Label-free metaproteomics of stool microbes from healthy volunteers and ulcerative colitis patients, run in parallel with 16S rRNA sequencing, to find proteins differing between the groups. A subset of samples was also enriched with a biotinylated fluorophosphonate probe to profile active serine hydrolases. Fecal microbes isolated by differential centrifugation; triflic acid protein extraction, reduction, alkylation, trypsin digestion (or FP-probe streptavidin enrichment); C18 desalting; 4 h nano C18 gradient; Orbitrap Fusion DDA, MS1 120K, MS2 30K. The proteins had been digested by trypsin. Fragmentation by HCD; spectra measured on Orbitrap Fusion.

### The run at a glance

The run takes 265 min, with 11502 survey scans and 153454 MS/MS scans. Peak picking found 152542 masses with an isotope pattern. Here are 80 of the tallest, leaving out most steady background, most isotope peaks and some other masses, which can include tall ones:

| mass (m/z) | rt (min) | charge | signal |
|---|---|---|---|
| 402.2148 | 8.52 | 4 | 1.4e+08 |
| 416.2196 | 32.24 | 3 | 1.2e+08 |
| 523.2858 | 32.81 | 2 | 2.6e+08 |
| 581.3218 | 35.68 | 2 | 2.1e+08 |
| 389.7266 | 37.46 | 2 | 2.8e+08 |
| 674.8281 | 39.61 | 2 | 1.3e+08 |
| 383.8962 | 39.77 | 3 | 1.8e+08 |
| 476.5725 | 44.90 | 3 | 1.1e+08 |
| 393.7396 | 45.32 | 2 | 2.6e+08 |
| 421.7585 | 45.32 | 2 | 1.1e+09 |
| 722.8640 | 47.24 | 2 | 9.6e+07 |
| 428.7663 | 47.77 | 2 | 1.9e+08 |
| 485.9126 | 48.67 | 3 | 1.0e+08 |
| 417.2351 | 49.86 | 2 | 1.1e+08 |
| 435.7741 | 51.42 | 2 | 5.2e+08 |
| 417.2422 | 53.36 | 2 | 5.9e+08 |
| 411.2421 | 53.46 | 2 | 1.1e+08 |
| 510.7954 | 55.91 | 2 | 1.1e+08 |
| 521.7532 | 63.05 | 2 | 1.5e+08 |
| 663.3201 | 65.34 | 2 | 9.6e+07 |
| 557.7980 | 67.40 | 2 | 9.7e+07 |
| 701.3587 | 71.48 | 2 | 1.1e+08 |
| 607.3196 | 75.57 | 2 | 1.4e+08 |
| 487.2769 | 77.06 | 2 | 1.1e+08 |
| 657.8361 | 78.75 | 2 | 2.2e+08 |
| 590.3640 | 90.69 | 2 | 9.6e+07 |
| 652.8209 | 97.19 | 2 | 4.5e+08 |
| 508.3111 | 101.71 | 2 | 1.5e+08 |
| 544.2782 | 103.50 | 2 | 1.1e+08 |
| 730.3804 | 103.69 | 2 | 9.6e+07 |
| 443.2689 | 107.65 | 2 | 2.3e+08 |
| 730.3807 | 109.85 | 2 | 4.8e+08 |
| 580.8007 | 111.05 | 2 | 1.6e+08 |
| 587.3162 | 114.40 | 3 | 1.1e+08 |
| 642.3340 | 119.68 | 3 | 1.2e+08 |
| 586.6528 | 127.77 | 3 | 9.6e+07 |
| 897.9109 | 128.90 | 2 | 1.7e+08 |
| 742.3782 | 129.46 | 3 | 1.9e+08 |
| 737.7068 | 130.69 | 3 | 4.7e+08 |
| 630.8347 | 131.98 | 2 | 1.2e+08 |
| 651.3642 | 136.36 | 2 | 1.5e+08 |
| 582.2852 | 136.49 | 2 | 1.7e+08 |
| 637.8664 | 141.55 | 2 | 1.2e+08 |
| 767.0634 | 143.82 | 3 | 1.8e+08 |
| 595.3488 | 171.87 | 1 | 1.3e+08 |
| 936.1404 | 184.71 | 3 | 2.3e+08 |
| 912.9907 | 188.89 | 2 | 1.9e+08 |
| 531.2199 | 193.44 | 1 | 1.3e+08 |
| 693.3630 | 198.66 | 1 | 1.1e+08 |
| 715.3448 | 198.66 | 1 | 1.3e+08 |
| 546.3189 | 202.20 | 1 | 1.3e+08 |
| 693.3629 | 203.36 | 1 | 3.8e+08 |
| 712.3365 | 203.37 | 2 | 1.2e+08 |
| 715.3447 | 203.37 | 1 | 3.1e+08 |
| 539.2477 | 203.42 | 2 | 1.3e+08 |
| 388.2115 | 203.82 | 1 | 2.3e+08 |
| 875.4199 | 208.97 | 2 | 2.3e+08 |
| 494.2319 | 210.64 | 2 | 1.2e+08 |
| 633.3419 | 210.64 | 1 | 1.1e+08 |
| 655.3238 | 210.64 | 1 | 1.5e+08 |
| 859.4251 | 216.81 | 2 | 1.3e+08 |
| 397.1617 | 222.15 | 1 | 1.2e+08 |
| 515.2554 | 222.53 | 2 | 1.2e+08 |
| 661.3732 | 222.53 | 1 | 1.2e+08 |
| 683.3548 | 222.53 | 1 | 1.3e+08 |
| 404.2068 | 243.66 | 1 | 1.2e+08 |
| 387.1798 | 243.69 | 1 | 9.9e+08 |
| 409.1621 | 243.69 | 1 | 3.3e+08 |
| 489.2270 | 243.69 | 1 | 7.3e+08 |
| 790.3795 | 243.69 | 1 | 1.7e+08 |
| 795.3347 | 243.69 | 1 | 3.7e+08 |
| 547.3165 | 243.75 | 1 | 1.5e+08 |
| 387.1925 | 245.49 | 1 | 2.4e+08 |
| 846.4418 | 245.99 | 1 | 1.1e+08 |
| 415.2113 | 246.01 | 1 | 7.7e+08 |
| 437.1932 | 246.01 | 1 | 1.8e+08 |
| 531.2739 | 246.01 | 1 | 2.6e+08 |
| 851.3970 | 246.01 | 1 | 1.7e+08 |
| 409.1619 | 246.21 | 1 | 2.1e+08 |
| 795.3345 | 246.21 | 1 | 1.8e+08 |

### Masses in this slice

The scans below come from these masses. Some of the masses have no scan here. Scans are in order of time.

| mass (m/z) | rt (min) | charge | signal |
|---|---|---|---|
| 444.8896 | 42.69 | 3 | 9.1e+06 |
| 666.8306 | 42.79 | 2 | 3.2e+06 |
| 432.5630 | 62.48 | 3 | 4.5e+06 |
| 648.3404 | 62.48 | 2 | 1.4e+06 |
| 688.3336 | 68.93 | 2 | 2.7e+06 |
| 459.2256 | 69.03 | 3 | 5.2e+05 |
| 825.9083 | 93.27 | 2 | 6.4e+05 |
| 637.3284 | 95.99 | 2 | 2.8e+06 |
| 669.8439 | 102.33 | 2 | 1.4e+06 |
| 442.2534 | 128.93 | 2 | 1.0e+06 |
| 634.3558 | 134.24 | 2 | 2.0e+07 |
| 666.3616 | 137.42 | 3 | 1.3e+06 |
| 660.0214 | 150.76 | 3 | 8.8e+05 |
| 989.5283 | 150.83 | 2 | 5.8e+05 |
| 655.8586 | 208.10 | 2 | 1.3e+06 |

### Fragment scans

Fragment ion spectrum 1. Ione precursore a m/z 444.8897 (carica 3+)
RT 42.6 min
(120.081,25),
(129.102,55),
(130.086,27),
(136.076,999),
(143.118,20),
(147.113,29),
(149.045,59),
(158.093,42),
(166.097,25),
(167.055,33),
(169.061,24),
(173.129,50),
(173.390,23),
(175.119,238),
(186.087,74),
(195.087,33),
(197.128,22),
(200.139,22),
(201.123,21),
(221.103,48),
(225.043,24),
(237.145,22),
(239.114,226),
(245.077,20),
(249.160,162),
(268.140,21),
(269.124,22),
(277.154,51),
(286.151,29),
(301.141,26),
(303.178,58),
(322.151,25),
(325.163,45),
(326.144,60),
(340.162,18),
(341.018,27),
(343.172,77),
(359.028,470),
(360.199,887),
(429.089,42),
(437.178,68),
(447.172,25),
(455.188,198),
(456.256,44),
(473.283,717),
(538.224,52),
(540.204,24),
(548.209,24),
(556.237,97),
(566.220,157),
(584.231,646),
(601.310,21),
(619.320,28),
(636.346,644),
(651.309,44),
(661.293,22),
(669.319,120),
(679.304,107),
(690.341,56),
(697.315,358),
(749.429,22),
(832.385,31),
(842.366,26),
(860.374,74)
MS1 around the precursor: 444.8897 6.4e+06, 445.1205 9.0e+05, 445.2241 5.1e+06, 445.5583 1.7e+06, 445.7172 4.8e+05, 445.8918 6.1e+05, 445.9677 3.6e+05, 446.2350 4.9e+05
Sequence: HTTDEIYLGQR
Confidence: secure, 99%
Next best: none found
Peak identities: 136.08 is imm. Y; 360.20 is y3; 473.28 is y4; 584.23 is b5; 636.35 is y5; 697.32 is b6; 175.12 is y1; 239.11 is b2; 455.19 is b4; 249.16 is int. IY-CO; 566.22 is b5-H2O; 669.32 is a6; 679.30 is b6-H2O; 556.24 is a5; 343.17 is y3-NH3; 186.09 is int. GQ; 860.37 is b7; 437.18 is b4-H2O; 303.18 is y2; 277.15 is int. IY; 221.10 is b2-H2O; 456.26 is y4-NH3; 158.09 is y1-NH3; 832.39 is a7; 286.15 is y2-NH3; 619.32 is y5-NH3; 842.37 is b7-H2O; 447.17 is int. TTDE; 322.15 is b3-H2O; 237.15 is y4^2; 749.43 is y6; 245.08 is int. DE; 340.16 is b3

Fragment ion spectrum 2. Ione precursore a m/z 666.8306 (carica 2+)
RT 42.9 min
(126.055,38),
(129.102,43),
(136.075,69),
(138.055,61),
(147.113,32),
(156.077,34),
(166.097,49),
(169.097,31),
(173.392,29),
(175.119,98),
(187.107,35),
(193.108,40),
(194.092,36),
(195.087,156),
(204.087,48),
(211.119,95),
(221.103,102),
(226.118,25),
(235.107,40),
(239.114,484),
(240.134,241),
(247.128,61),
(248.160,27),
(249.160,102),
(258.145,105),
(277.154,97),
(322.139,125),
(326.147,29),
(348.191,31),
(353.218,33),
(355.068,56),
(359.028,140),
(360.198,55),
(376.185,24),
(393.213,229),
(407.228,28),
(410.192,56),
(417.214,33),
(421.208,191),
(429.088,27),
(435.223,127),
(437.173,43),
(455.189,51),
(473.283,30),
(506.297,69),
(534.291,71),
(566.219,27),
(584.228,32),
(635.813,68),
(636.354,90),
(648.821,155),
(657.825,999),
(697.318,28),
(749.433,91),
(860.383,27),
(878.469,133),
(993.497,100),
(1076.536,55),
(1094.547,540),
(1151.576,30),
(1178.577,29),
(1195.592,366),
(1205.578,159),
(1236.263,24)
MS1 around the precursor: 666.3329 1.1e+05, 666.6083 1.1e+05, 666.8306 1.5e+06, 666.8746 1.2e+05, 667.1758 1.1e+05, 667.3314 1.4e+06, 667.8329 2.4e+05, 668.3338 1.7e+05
The same neutral mass as scan 1, in a different charge state and at about the same time. The peaks in common include scan 1's b5, b6, b7, y1, y3, y4, y5 and y6.
Sequence: HTTDEIYLGQR
Confidence: secure, 99%
Next best: none found
Peak identities: 657.83 is parent-H2O^2; 1094.55 is y9; 239.11 is b2; 1195.59 is y10; 878.47 is y7; 249.16 is int. IY-CO; 221.10 is b2-H2O; 993.50 is y8; 175.12 is y1; 277.15 is int. IY; 211.12 is a2; 749.43 is y6; 636.35 is y5; 136.08 is imm. Y; 360.20 is y3; 1076.54 is y9-H2O; 455.19 is b4; 437.17 is b4-H2O; 584.23 is b5; 473.28 is y4; 1178.58 is y10-NH3; 697.32 is b6; 860.38 is b7; 566.22 is b5-H2O

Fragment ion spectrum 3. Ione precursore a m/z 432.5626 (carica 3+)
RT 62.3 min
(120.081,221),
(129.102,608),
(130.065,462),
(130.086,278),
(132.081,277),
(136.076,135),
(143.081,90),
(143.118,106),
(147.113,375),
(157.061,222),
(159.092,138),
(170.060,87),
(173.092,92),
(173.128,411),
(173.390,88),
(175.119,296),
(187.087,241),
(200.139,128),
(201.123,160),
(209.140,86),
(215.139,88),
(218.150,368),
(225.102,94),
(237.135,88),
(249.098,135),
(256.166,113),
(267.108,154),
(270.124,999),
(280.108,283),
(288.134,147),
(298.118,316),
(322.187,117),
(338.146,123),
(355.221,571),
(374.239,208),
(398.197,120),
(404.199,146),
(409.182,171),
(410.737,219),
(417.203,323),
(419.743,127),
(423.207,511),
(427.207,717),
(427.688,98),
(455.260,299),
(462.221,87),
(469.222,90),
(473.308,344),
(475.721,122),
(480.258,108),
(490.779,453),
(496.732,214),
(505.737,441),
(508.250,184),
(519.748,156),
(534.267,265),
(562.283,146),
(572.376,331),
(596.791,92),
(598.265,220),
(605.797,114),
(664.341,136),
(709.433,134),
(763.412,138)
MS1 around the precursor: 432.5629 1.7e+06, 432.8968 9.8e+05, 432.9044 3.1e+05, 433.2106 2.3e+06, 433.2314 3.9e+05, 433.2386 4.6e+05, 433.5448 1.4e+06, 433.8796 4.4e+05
Sequence: EWAAEHVVGVAK
Confidence: secure, 99%
Next best: none found
Peak identities: 129.10 is y1-H2O; 355.22 is y7^2; 490.78 is y10^2; 147.11 is y1; 218.15 is y2; 473.31 is y5; 572.38 is y6; 298.12 is b2-H2O; 455.26 is y9^2; 130.09 is y1-NH3; 410.74 is y8-H2O^2; 374.24 is y4; 409.18 is int. AAEH; 201.12 is y2-NH3; 288.13 is a2; 159.09 is imm. W; 709.43 is y7; 200.14 is y2-H2O; 419.74 is y8^2; 338.15 is int. AEH; 256.17 is int. VVG

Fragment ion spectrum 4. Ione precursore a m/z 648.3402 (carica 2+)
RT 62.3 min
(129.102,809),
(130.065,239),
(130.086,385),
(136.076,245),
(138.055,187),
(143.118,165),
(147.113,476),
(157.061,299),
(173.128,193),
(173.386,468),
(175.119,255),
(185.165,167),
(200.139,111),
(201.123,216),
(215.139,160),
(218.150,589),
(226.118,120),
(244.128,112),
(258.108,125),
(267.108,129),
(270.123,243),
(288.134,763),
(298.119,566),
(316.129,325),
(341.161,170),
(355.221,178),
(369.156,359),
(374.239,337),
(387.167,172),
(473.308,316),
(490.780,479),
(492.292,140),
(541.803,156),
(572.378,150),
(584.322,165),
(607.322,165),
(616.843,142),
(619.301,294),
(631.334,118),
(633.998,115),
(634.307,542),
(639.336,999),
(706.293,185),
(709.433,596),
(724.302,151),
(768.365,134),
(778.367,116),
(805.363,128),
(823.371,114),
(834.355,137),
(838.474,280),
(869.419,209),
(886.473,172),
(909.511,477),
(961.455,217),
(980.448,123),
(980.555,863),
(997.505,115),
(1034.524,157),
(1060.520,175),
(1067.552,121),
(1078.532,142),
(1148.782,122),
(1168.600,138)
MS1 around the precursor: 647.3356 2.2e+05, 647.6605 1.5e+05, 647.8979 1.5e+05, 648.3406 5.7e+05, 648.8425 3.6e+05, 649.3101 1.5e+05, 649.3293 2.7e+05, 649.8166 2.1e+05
The same neutral mass as scan 3, at another charge and at about the same time. The peaks in common include that scan's y1, y2, y4, y5, y6, y7, y7^2 and y10^2.
Sequence: EWAAEHVVGVAK
Confidence: secure, 99%
Next best: none found
Peak identities: 639.34 is parent-H2O^2; 980.56 is y10; 129.10 is y1-H2O; 288.13 is a2; 709.43 is y7; 218.15 is y2; 298.12 is b2-H2O; 490.78 is y10^2; 909.51 is y9; 147.11 is y1; 130.09 is y1-NH3; 369.16 is b3-H2O; 374.24 is y4; 316.13 is b2; 473.31 is y5; 838.47 is y8; 961.46 is b9-H2O; 201.12 is y2-NH3; 706.29 is b6-H2O; 355.22 is y7^2; 1060.52 is b10-H2O; 387.17 is b3; 724.30 is b6; 572.38 is y6; 1078.53 is b10; 267.11 is int. EH; 805.36 is b7-H2O; 823.37 is b7; 200.14 is y2-H2O

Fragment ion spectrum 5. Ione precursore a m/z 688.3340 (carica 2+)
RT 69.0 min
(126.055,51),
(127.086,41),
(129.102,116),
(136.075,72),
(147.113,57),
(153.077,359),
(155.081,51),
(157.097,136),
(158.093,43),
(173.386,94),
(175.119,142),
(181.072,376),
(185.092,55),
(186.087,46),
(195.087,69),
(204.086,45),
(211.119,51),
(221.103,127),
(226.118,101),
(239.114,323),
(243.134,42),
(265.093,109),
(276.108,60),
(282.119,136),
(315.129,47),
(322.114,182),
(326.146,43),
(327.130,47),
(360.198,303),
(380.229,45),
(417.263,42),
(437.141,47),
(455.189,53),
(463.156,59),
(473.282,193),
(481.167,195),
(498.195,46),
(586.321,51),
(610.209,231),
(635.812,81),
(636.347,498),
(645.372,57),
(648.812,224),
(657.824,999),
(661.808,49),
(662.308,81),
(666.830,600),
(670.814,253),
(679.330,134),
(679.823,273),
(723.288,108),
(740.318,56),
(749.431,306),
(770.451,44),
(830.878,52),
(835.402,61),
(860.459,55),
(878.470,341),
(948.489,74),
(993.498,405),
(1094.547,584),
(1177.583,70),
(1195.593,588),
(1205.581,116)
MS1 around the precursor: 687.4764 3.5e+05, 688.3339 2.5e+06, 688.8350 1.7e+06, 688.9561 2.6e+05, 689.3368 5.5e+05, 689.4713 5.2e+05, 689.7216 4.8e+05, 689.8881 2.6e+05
Compared with scan 1, the neutral mass is about 43.01 Da heavier. Shared peaks include that scan's y1, y3, y4, y5 and y6. Shifted by that mass: that scan's b2 to 282.12, b4 to 498.20, b6 to 740.32.
Sequence: (carb)-HTTDEIYLGQR
Confidence: probable, 90%
Next best: none found
Peak identities: 1195.59 is y10; 1094.55 is y9; 636.35 is y5; 993.50 is y8; 181.07 is b1; 153.08 is a1; 878.47 is y7; 749.43 is y6; 360.20 is y3; 679.82 is parent-NH3^2; 473.28 is y4; 175.12 is y1; 282.12 is b2; 679.33 is parent-H2O^2; 136.08 is imm. Y; 1177.58 is y10-H2O; 740.32 is b6; 860.46 is y7-H2O; 498.20 is b4; 186.09 is int. GQ; 158.09 is y1-NH3; 243.13 is int. EI

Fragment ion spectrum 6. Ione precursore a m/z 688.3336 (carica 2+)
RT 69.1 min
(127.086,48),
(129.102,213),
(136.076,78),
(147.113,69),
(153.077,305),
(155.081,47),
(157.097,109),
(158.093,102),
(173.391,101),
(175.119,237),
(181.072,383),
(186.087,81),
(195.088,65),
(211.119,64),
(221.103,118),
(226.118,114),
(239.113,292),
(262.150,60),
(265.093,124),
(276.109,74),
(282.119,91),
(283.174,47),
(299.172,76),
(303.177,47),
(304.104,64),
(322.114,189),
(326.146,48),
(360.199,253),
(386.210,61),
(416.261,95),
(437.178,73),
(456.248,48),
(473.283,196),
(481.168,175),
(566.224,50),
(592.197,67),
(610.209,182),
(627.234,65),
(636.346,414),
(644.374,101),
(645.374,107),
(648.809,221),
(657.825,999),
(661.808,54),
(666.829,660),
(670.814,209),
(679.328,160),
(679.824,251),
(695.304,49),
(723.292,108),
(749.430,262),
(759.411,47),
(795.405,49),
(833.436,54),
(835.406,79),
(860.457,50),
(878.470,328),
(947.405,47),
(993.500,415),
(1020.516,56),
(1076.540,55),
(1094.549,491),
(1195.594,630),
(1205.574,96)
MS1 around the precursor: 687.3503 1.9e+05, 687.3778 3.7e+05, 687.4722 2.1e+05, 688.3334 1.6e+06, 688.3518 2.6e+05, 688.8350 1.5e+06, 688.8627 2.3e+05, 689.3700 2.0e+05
Same precursor as scan 5 and at about the same time. Recurring here: scan 5's y3, y4, y5, y6, y7, y8, y9 and y10.
Sequence: (carb)-HTTDEIYLGQR
Confidence: probable, 90%
Next best: none found
Peak identities: 1195.59 is y10; 1094.55 is y9; 993.50 is y8; 636.35 is y5; 181.07 is b1; 878.47 is y7; 153.08 is a1; 749.43 is y6; 360.20 is y3; 679.82 is parent-NH3^2; 175.12 is y1; 473.28 is y4; 679.33 is parent-H2O^2; 158.09 is y1-NH3; 282.12 is b2; 186.09 is int. GQ; 136.08 is imm. Y; 299.17 is int. LGQ; 627.23 is b5; 1076.54 is y9-H2O; 860.46 is y7-H2O; 303.18 is y2

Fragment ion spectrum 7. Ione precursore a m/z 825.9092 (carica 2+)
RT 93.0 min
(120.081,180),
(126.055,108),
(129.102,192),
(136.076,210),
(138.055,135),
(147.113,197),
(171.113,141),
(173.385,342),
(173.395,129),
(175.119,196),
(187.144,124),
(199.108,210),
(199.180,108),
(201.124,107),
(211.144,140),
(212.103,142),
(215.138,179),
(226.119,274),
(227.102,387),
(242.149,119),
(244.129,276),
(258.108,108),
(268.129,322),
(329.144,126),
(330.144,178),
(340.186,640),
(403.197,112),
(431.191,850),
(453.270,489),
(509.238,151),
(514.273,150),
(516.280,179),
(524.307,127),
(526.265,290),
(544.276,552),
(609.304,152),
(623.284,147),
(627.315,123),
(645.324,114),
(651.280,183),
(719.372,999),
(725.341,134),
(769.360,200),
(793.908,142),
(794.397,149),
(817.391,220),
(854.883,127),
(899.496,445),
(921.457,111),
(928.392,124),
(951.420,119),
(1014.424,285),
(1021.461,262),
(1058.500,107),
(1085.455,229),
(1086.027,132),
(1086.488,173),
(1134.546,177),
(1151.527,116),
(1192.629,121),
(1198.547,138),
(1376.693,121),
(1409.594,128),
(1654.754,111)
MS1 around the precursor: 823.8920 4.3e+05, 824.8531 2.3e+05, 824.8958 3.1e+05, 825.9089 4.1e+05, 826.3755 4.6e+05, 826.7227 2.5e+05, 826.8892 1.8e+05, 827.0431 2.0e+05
Sequence: IPELLASGMVDNM(diox)TK
Confidence: uncertain, 45%
Next best: IPELLASGM(diox)VDNMTK (uncertain, 40%)
Peak identities (best match): 340.19 is b3; 453.27 is b4; 1014.42 is y9; 1085.46 is y10; 817.39 is parent-NH3^2; 769.36 is y14^2; 147.11 is y1; 129.10 is y1-H2O; 211.14 is b2; 1198.55 is y11

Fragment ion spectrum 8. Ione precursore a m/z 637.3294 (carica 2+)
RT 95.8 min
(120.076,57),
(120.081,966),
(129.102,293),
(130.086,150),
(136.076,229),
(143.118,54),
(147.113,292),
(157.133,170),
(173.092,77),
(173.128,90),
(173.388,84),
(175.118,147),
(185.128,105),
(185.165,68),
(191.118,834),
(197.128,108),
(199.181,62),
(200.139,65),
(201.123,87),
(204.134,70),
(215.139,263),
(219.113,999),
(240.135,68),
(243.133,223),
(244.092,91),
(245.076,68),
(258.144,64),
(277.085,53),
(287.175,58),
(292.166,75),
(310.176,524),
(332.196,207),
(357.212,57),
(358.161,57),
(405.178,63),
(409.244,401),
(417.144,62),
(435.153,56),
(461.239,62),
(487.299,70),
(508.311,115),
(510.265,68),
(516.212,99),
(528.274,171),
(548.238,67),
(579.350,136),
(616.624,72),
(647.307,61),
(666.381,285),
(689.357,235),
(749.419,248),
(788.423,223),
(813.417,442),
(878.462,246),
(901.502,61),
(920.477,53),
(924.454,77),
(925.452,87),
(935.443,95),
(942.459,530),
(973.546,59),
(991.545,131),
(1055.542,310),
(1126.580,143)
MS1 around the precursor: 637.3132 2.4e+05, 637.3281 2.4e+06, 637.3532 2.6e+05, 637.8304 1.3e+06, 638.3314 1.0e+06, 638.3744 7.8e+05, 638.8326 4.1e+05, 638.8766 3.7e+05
Sequence: FALEM(ox)SAVVYK
Confidence: secure, 99%
Next best: none found
Peak identities: 219.11 is b2; 120.08 is imm. F; 191.12 is a2; 942.46 is y8; 310.18 is y2; 813.42 is y7; 409.24 is y3; 1055.54 is y9; 129.10 is y1-H2O; 147.11 is y1; 666.38 is y6; 215.14 is int. LE-CO; 749.42 is y7-CH4SO; 878.46 is y8-CH4SO; 136.08 is imm. Y; 243.13 is int. LE; 332.20 is b3; 528.27 is y9^2; 157.13 is int. AL-CO; 130.09 is y1-NH3; 1126.58 is y10; 579.35 is y5; 991.55 is y9-CH4SO; 508.31 is y4; 185.13 is int. AL; 925.45 is y8-H2O M+1; 924.45 is y8-H2O; 292.17 is y2-H2O; 240.14 is int. SAV-H2O; 258.14 is int. SAV; 405.18 is int. M(ox)SAV; 461.24 is b4; 357.21 is int. SAVV; 435.15 is int. EM(ox)SA; 277.09 is int. EM(ox)

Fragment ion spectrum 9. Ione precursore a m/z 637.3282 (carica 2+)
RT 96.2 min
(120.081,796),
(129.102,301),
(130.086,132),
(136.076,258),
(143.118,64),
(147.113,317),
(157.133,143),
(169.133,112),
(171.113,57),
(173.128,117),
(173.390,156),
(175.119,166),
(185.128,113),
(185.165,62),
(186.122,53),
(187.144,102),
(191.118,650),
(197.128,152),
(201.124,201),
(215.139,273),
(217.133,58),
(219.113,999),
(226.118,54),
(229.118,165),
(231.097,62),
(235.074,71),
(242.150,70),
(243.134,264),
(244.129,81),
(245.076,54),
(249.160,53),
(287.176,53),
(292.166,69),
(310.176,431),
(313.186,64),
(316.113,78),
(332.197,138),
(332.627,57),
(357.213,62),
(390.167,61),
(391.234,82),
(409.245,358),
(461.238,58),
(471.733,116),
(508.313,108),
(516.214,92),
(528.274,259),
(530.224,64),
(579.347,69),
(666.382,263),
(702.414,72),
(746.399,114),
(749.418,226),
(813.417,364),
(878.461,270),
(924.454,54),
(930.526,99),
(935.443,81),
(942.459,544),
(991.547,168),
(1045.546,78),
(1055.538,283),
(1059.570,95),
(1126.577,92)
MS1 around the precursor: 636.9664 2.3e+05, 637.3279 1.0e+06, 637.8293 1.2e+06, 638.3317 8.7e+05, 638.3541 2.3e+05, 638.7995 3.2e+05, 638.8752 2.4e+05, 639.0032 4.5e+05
Same precursor as scan 8 and at about the same time. The peaks in common include scan 8's y4, y5, y6, y7, y8, y9, y9^2 and y10.
Sequence: FALEM(ox)SAVVYK
Confidence: secure, 99%
Next best: none found
Peak identities: 219.11 is b2; 120.08 is imm. F; 191.12 is a2; 942.46 is y8; 310.18 is y2; 813.42 is y7; 409.25 is y3; 147.11 is y1; 129.10 is y1-H2O; 1055.54 is y9; 215.14 is int. LE-CO; 878.46 is y8-CH4SO; 243.13 is int. LE; 666.38 is y6; 528.27 is y9^2; 136.08 is imm. Y; 749.42 is y7-CH4SO; 991.55 is y9-CH4SO; 157.13 is int. AL-CO; 332.20 is b3; 130.09 is y1-NH3; 471.73 is y8^2; 185.13 is int. AL; 508.31 is y4; 1126.58 is y10; 391.23 is y3-H2O; 235.07 is int. M(ox)S; 292.17 is y2-H2O; 579.35 is y5; 143.12 is int. AV-CO; 357.21 is int. SAVV; 390.17 is int. LEM(ox); 461.24 is b4; 171.11 is int. AV; 924.45 is y8-H2O

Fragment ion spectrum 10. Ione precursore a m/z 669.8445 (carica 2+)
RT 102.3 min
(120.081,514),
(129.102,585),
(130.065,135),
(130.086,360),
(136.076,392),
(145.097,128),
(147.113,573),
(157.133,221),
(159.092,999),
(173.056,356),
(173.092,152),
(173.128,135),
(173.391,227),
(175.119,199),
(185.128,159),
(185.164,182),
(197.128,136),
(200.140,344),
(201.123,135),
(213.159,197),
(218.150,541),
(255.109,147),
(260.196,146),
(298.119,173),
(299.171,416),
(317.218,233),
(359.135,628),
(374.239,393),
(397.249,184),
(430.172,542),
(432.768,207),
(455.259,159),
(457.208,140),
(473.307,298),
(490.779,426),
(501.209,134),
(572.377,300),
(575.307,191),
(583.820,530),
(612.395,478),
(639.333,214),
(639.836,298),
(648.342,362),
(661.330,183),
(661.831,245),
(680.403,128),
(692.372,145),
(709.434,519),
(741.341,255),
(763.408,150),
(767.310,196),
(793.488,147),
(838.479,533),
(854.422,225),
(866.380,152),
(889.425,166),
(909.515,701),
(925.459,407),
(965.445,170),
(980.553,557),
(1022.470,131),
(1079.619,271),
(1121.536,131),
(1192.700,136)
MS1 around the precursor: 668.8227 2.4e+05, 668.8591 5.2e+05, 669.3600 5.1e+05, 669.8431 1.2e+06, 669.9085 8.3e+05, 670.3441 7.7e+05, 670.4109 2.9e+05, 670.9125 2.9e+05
Relative to scan 3, the neutral mass is about 43.01 Da heavier. Recurring here: scan 3's y1, y2, y4, y5, y6, y7, y9^2 and y10^2.
Sequence: (carb)-EWAAEHVVGVAK
Confidence: probable, 90%
Next best: none found
Peak identities: 159.09 is imm. W; 909.52 is y9; 359.14 is b2; 129.10 is y1-H2O; 147.11 is y1; 980.55 is y10; 430.17 is b3; 218.15 is y2; 838.48 is y8; 583.82 is y11^2; 709.43 is y7; 490.78 is y10^2; 374.24 is y4; 130.09 is y1-NH3; 173.06 is b1; 200.14 is y2-H2O; 572.38 is y6; 473.31 is y5; 661.83 is parent-NH3^2 M+1; 317.22 is y3; 767.31 is b6; 575.31 is y11-NH3^2; 661.33 is parent-NH3^2; 965.45 is b8; 455.26 is y9^2; 866.38 is b7; 201.12 is y2-NH3; 501.21 is b4; 1022.47 is b9; 1121.54 is b10

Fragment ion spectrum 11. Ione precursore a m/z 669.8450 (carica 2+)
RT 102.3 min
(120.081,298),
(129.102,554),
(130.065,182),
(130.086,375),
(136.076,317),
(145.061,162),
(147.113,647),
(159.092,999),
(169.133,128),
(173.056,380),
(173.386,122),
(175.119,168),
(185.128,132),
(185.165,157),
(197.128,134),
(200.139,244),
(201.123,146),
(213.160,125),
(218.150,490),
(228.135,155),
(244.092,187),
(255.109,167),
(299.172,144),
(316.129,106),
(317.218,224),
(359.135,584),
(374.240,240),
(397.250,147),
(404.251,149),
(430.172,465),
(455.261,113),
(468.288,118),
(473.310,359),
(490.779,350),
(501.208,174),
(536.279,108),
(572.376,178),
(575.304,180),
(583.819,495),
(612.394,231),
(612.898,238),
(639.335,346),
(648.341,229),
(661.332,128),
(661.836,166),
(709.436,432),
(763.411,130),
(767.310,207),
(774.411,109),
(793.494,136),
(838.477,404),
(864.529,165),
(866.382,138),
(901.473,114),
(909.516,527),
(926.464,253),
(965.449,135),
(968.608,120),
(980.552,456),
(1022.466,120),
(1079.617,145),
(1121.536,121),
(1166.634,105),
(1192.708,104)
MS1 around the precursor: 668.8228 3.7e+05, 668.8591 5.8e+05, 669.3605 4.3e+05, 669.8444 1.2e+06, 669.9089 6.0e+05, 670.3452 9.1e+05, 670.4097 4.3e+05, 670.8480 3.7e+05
The same precursor as scan 10 and at about the same time. The peaks in common include scan 10's y6, y7, y8, y9, y9^2, y10, y10^2 and y11^2.
Sequence: (carb)-EWAAEHVVGVAK
Confidence: probable, 90%
Next best: none found
Peak identities: 159.09 is imm. W; 147.11 is y1; 359.14 is b2; 129.10 is y1-H2O; 909.52 is y9; 583.82 is y11^2; 218.15 is y2; 430.17 is b3; 980.55 is y10; 709.44 is y7; 838.48 is y8; 173.06 is b1; 130.09 is y1-NH3; 473.31 is y5; 490.78 is y10^2; 200.14 is y2-H2O; 374.24 is y4; 317.22 is y3; 767.31 is b6; 575.30 is y11-NH3^2; 572.38 is y6; 501.21 is b4; 661.84 is parent-NH3^2 M+1; 145.06 is a1; 228.14 is int. GVA; 201.12 is y2-NH3; 866.38 is b7; 965.45 is b8; 661.33 is parent-NH3^2; 1121.54 is b10; 1022.47 is b9; 455.26 is y9^2; 1166.63 is y11

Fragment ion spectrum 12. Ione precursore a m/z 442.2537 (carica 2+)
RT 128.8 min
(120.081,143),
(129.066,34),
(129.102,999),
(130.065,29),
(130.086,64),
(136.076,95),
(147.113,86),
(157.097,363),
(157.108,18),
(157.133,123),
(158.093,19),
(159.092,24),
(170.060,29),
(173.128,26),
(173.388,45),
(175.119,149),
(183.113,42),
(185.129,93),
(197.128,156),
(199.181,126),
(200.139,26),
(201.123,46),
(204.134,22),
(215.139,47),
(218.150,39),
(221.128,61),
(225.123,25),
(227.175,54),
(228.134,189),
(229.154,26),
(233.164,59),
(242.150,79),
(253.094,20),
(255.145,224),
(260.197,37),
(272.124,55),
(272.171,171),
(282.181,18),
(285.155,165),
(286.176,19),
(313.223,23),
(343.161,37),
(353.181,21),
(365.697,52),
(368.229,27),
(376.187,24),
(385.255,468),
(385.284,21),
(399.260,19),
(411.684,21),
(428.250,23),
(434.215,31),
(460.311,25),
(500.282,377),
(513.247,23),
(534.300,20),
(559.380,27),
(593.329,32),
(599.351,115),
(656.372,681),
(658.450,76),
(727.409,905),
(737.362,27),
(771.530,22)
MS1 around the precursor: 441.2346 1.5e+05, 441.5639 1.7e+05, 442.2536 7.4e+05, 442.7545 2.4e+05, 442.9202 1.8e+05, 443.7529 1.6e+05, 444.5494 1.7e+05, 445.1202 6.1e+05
Sequence: (carb)-IAGVDLPR
Confidence: probable, 90%
Next best: none found
Peak identities: 129.10 is a1; 727.41 is y7; 656.37 is y6; 385.26 is y3; 500.28 is y4; 157.10 is b1; 255.15 is y2-NH3; 228.13 is b2; 272.17 is y2; 285.16 is b3; 175.12 is y1; 599.35 is y5; 272.12 is int. GVD; 343.16 is int. AGVD; 129.07 is int. AG; 368.23 is y3-NH3; 200.14 is a2; 158.09 is y1-NH3; 157.11 is y1-H2O

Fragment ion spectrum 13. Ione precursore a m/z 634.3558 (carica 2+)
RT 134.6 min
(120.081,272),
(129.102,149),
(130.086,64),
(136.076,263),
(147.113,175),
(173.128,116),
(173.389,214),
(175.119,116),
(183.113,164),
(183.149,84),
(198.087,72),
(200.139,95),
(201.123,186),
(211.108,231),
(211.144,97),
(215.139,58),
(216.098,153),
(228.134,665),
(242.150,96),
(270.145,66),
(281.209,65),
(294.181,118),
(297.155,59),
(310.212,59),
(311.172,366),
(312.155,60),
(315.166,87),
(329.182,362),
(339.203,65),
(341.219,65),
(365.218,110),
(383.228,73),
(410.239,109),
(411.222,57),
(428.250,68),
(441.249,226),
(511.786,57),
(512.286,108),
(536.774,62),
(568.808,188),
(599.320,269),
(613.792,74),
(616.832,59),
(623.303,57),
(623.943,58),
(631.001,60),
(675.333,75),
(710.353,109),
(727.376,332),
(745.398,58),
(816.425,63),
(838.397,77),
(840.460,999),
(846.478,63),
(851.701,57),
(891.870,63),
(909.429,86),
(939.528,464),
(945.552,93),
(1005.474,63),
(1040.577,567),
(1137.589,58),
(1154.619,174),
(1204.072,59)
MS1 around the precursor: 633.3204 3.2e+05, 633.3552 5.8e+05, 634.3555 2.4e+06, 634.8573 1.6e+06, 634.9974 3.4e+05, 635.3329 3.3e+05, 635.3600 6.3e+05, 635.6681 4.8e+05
Sequence: INTVLQSAFFK
Confidence: secure, 99%
Next best: none found
Peak identities: 840.46 is y7; 228.13 is b2; 1040.58 is y9; 939.53 is y8; 311.17 is b3-H2O; 329.18 is b3; 727.38 is y6; 120.08 is imm. F; 599.32 is y5; 211.11 is b2-NH3; 441.25 is y3; 568.81 is y10-H2O^2; 201.12 is int. TV; 147.11 is y1; 1154.62 is y10; 183.11 is int. TV-H2O; 216.10 is int. NT; 129.10 is y1-H2O; 294.18 is y2; 173.13 is int. TV-CO; 710.35 is y6-NH3; 410.24 is b4-H2O; 512.29 is y4; 242.15 is int. LQ; 200.14 is a2; 315.17 is int. NTV; 198.09 is int. NT-H2O; 428.25 is b4; 341.22 is int. VLQ; 130.09 is y1-NH3; 312.16 is b3-NH3; 297.16 is int. NTV-H2O; 1137.59 is y10-NH3; 411.22 is b4-NH3; 511.79 is y9-H2O^2

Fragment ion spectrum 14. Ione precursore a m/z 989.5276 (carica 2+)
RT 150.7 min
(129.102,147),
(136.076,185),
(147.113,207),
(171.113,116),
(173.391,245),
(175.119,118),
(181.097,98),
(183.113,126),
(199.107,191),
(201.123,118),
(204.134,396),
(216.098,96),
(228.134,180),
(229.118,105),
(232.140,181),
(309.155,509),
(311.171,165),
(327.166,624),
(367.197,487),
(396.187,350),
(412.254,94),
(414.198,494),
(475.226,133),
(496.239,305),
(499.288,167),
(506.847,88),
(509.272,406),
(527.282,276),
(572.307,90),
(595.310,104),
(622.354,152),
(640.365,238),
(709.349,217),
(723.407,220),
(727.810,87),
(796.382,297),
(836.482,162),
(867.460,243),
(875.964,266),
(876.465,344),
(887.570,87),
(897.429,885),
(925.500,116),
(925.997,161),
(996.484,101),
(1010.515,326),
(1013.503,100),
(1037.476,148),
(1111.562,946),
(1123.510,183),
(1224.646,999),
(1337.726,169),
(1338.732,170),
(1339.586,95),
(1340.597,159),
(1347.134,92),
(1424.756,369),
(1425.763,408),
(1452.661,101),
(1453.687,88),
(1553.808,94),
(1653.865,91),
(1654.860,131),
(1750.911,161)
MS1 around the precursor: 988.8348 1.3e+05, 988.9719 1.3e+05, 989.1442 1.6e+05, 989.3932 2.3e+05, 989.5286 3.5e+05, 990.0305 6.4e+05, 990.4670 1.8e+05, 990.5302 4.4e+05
Sequence: GAVPTQSILTITSNVEYGK
Confidence: secure, 99%
Next best: none found
Peak identities: 1224.65 is y11; 1111.56 is y10; 897.43 is y8; 327.17 is int. PTQ; 309.16 is int. PTQ-H2O; 414.20 is int. PTQS; 367.20 is y3; 1425.76 is y13 M+1; 204.13 is y2; 1424.76 is y13; 876.47 is y16^2 M+1; 1010.52 is y9; 496.24 is y4; 796.38 is y7; 527.28 is int. PTQSI; 875.96 is y16^2; 640.37 is int. PTQSIL; 709.35 is y6; 147.11 is y1; 199.11 is int. PT; 136.08 is imm. Y; 228.13 is b3; 1338.73 is y12 M+1; 1337.73 is y12; 1750.91 is y16; 926.00 is y17^2 M+1; 129.10 is y1-H2O; 1654.86 is y15 M+1; 183.11 is int. SI-H2O; 201.12 is int. SI; 925.50 is y17^2; 171.11 is int. AV; 229.12 is int. VE; 595.31 is y5; 181.10 is int. PT-H2O; 216.10 is int. QS; 1653.87 is y15

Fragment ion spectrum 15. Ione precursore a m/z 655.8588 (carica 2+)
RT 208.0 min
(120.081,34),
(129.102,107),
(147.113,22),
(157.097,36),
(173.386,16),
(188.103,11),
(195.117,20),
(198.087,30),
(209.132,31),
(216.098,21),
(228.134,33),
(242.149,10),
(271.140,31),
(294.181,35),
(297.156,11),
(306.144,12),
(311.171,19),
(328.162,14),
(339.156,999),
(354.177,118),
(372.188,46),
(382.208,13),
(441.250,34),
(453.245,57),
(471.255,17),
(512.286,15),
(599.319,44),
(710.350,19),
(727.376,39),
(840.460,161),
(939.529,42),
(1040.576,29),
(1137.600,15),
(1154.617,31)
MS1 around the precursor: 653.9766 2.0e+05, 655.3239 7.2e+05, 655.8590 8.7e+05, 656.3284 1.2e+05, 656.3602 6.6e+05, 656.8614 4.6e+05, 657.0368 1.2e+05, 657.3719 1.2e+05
Relative to scan 13, this peptide measures about 43.01 Da heavier. The peaks in common include scan 13's y3, y4, y5, y6, y7, y8, y9 and y10. Moved by the same mass: that scan's b2 to 271.14, b3 to 372.19, b4 to 471.26.
Sequence: (carb)-INTVLQSAFFK
Confidence: probable, 90%
Next best: none found
Peak identities: 840.46 is y7; 354.18 is b3-H2O; 129.10 is a1; 453.25 is b4-H2O; 372.19 is b3; 599.32 is y5; 939.53 is y8; 727.38 is y6; 157.10 is b1; 294.18 is y2; 120.08 is imm. F; 441.25 is y3; 271.14 is b2; 1154.62 is y10; 198.09 is int. NT-H2O; 1040.58 is y9; 147.11 is y1; 216.10 is int. NT; 710.35 is y6-NH3; 471.26 is b4; 512.29 is y4; 1137.60 is y10-NH3; 306.14 is int. SAF; 188.10 is int. NT-CO; 242.15 is int. LQ

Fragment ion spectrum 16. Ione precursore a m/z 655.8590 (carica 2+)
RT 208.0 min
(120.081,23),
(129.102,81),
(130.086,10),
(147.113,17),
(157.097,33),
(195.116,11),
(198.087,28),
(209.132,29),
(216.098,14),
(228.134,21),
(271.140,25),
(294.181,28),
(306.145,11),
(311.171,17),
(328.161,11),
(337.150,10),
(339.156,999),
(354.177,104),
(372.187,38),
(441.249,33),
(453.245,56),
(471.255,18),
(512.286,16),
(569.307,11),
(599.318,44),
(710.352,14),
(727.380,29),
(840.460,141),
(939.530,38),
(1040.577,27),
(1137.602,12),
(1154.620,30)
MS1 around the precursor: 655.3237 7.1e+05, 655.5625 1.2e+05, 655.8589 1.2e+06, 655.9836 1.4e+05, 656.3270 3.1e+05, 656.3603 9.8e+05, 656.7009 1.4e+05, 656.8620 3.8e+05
Same precursor as scan 15 and at about the same time. The peaks in common include scan 15's y3, y4, y5, y6, y7, y8, y9 and y10.
Sequence: (carb)-INTVLQSAFFK
Confidence: probable, 90%
Next best: none found
Peak identities: 840.46 is y7; 354.18 is b3-H2O; 129.10 is a1; 453.25 is b4-H2O; 599.32 is y5; 372.19 is b3; 939.53 is y8; 157.10 is b1; 441.25 is y3; 1154.62 is y10; 727.38 is y6; 294.18 is y2; 198.09 is int. NT-H2O; 1040.58 is y9; 271.14 is b2; 120.08 is imm. F; 471.26 is b4; 147.11 is y1; 512.29 is y4; 710.35 is y6-NH3; 216.10 is int. NT; 1137.60 is y10-NH3; 306.15 is int. SAF; 130.09 is y1-NH3

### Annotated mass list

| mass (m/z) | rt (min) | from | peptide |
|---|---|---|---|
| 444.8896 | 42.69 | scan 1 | HTTDEIYLGQR |
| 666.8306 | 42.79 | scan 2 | HTTDEIYLGQR |
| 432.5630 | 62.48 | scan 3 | EWAAEHVVGVAK |
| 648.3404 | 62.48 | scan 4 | EWAAEHVVGVAK |
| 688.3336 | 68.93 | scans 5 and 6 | (carb)-HTTDEIYLGQR |
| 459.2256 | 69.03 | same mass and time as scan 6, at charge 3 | (carb)-HTTDEIYLGQR |
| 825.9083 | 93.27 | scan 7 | IPELLASGMVDNM(diox)TK (site uncertain) |
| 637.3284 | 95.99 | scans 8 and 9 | FALEM(ox)SAVVYK |
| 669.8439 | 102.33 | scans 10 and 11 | (carb)-EWAAEHVVGVAK |
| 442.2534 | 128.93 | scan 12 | (carb)-IAGVDLPR |
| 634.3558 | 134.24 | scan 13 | INTVLQSAFFK |
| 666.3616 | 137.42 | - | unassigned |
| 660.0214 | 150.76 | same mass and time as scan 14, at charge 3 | GAVPTQSILTITSNVEYGK |
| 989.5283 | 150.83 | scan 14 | GAVPTQSILTITSNVEYGK |
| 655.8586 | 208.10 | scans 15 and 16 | (carb)-INTVLQSAFFK |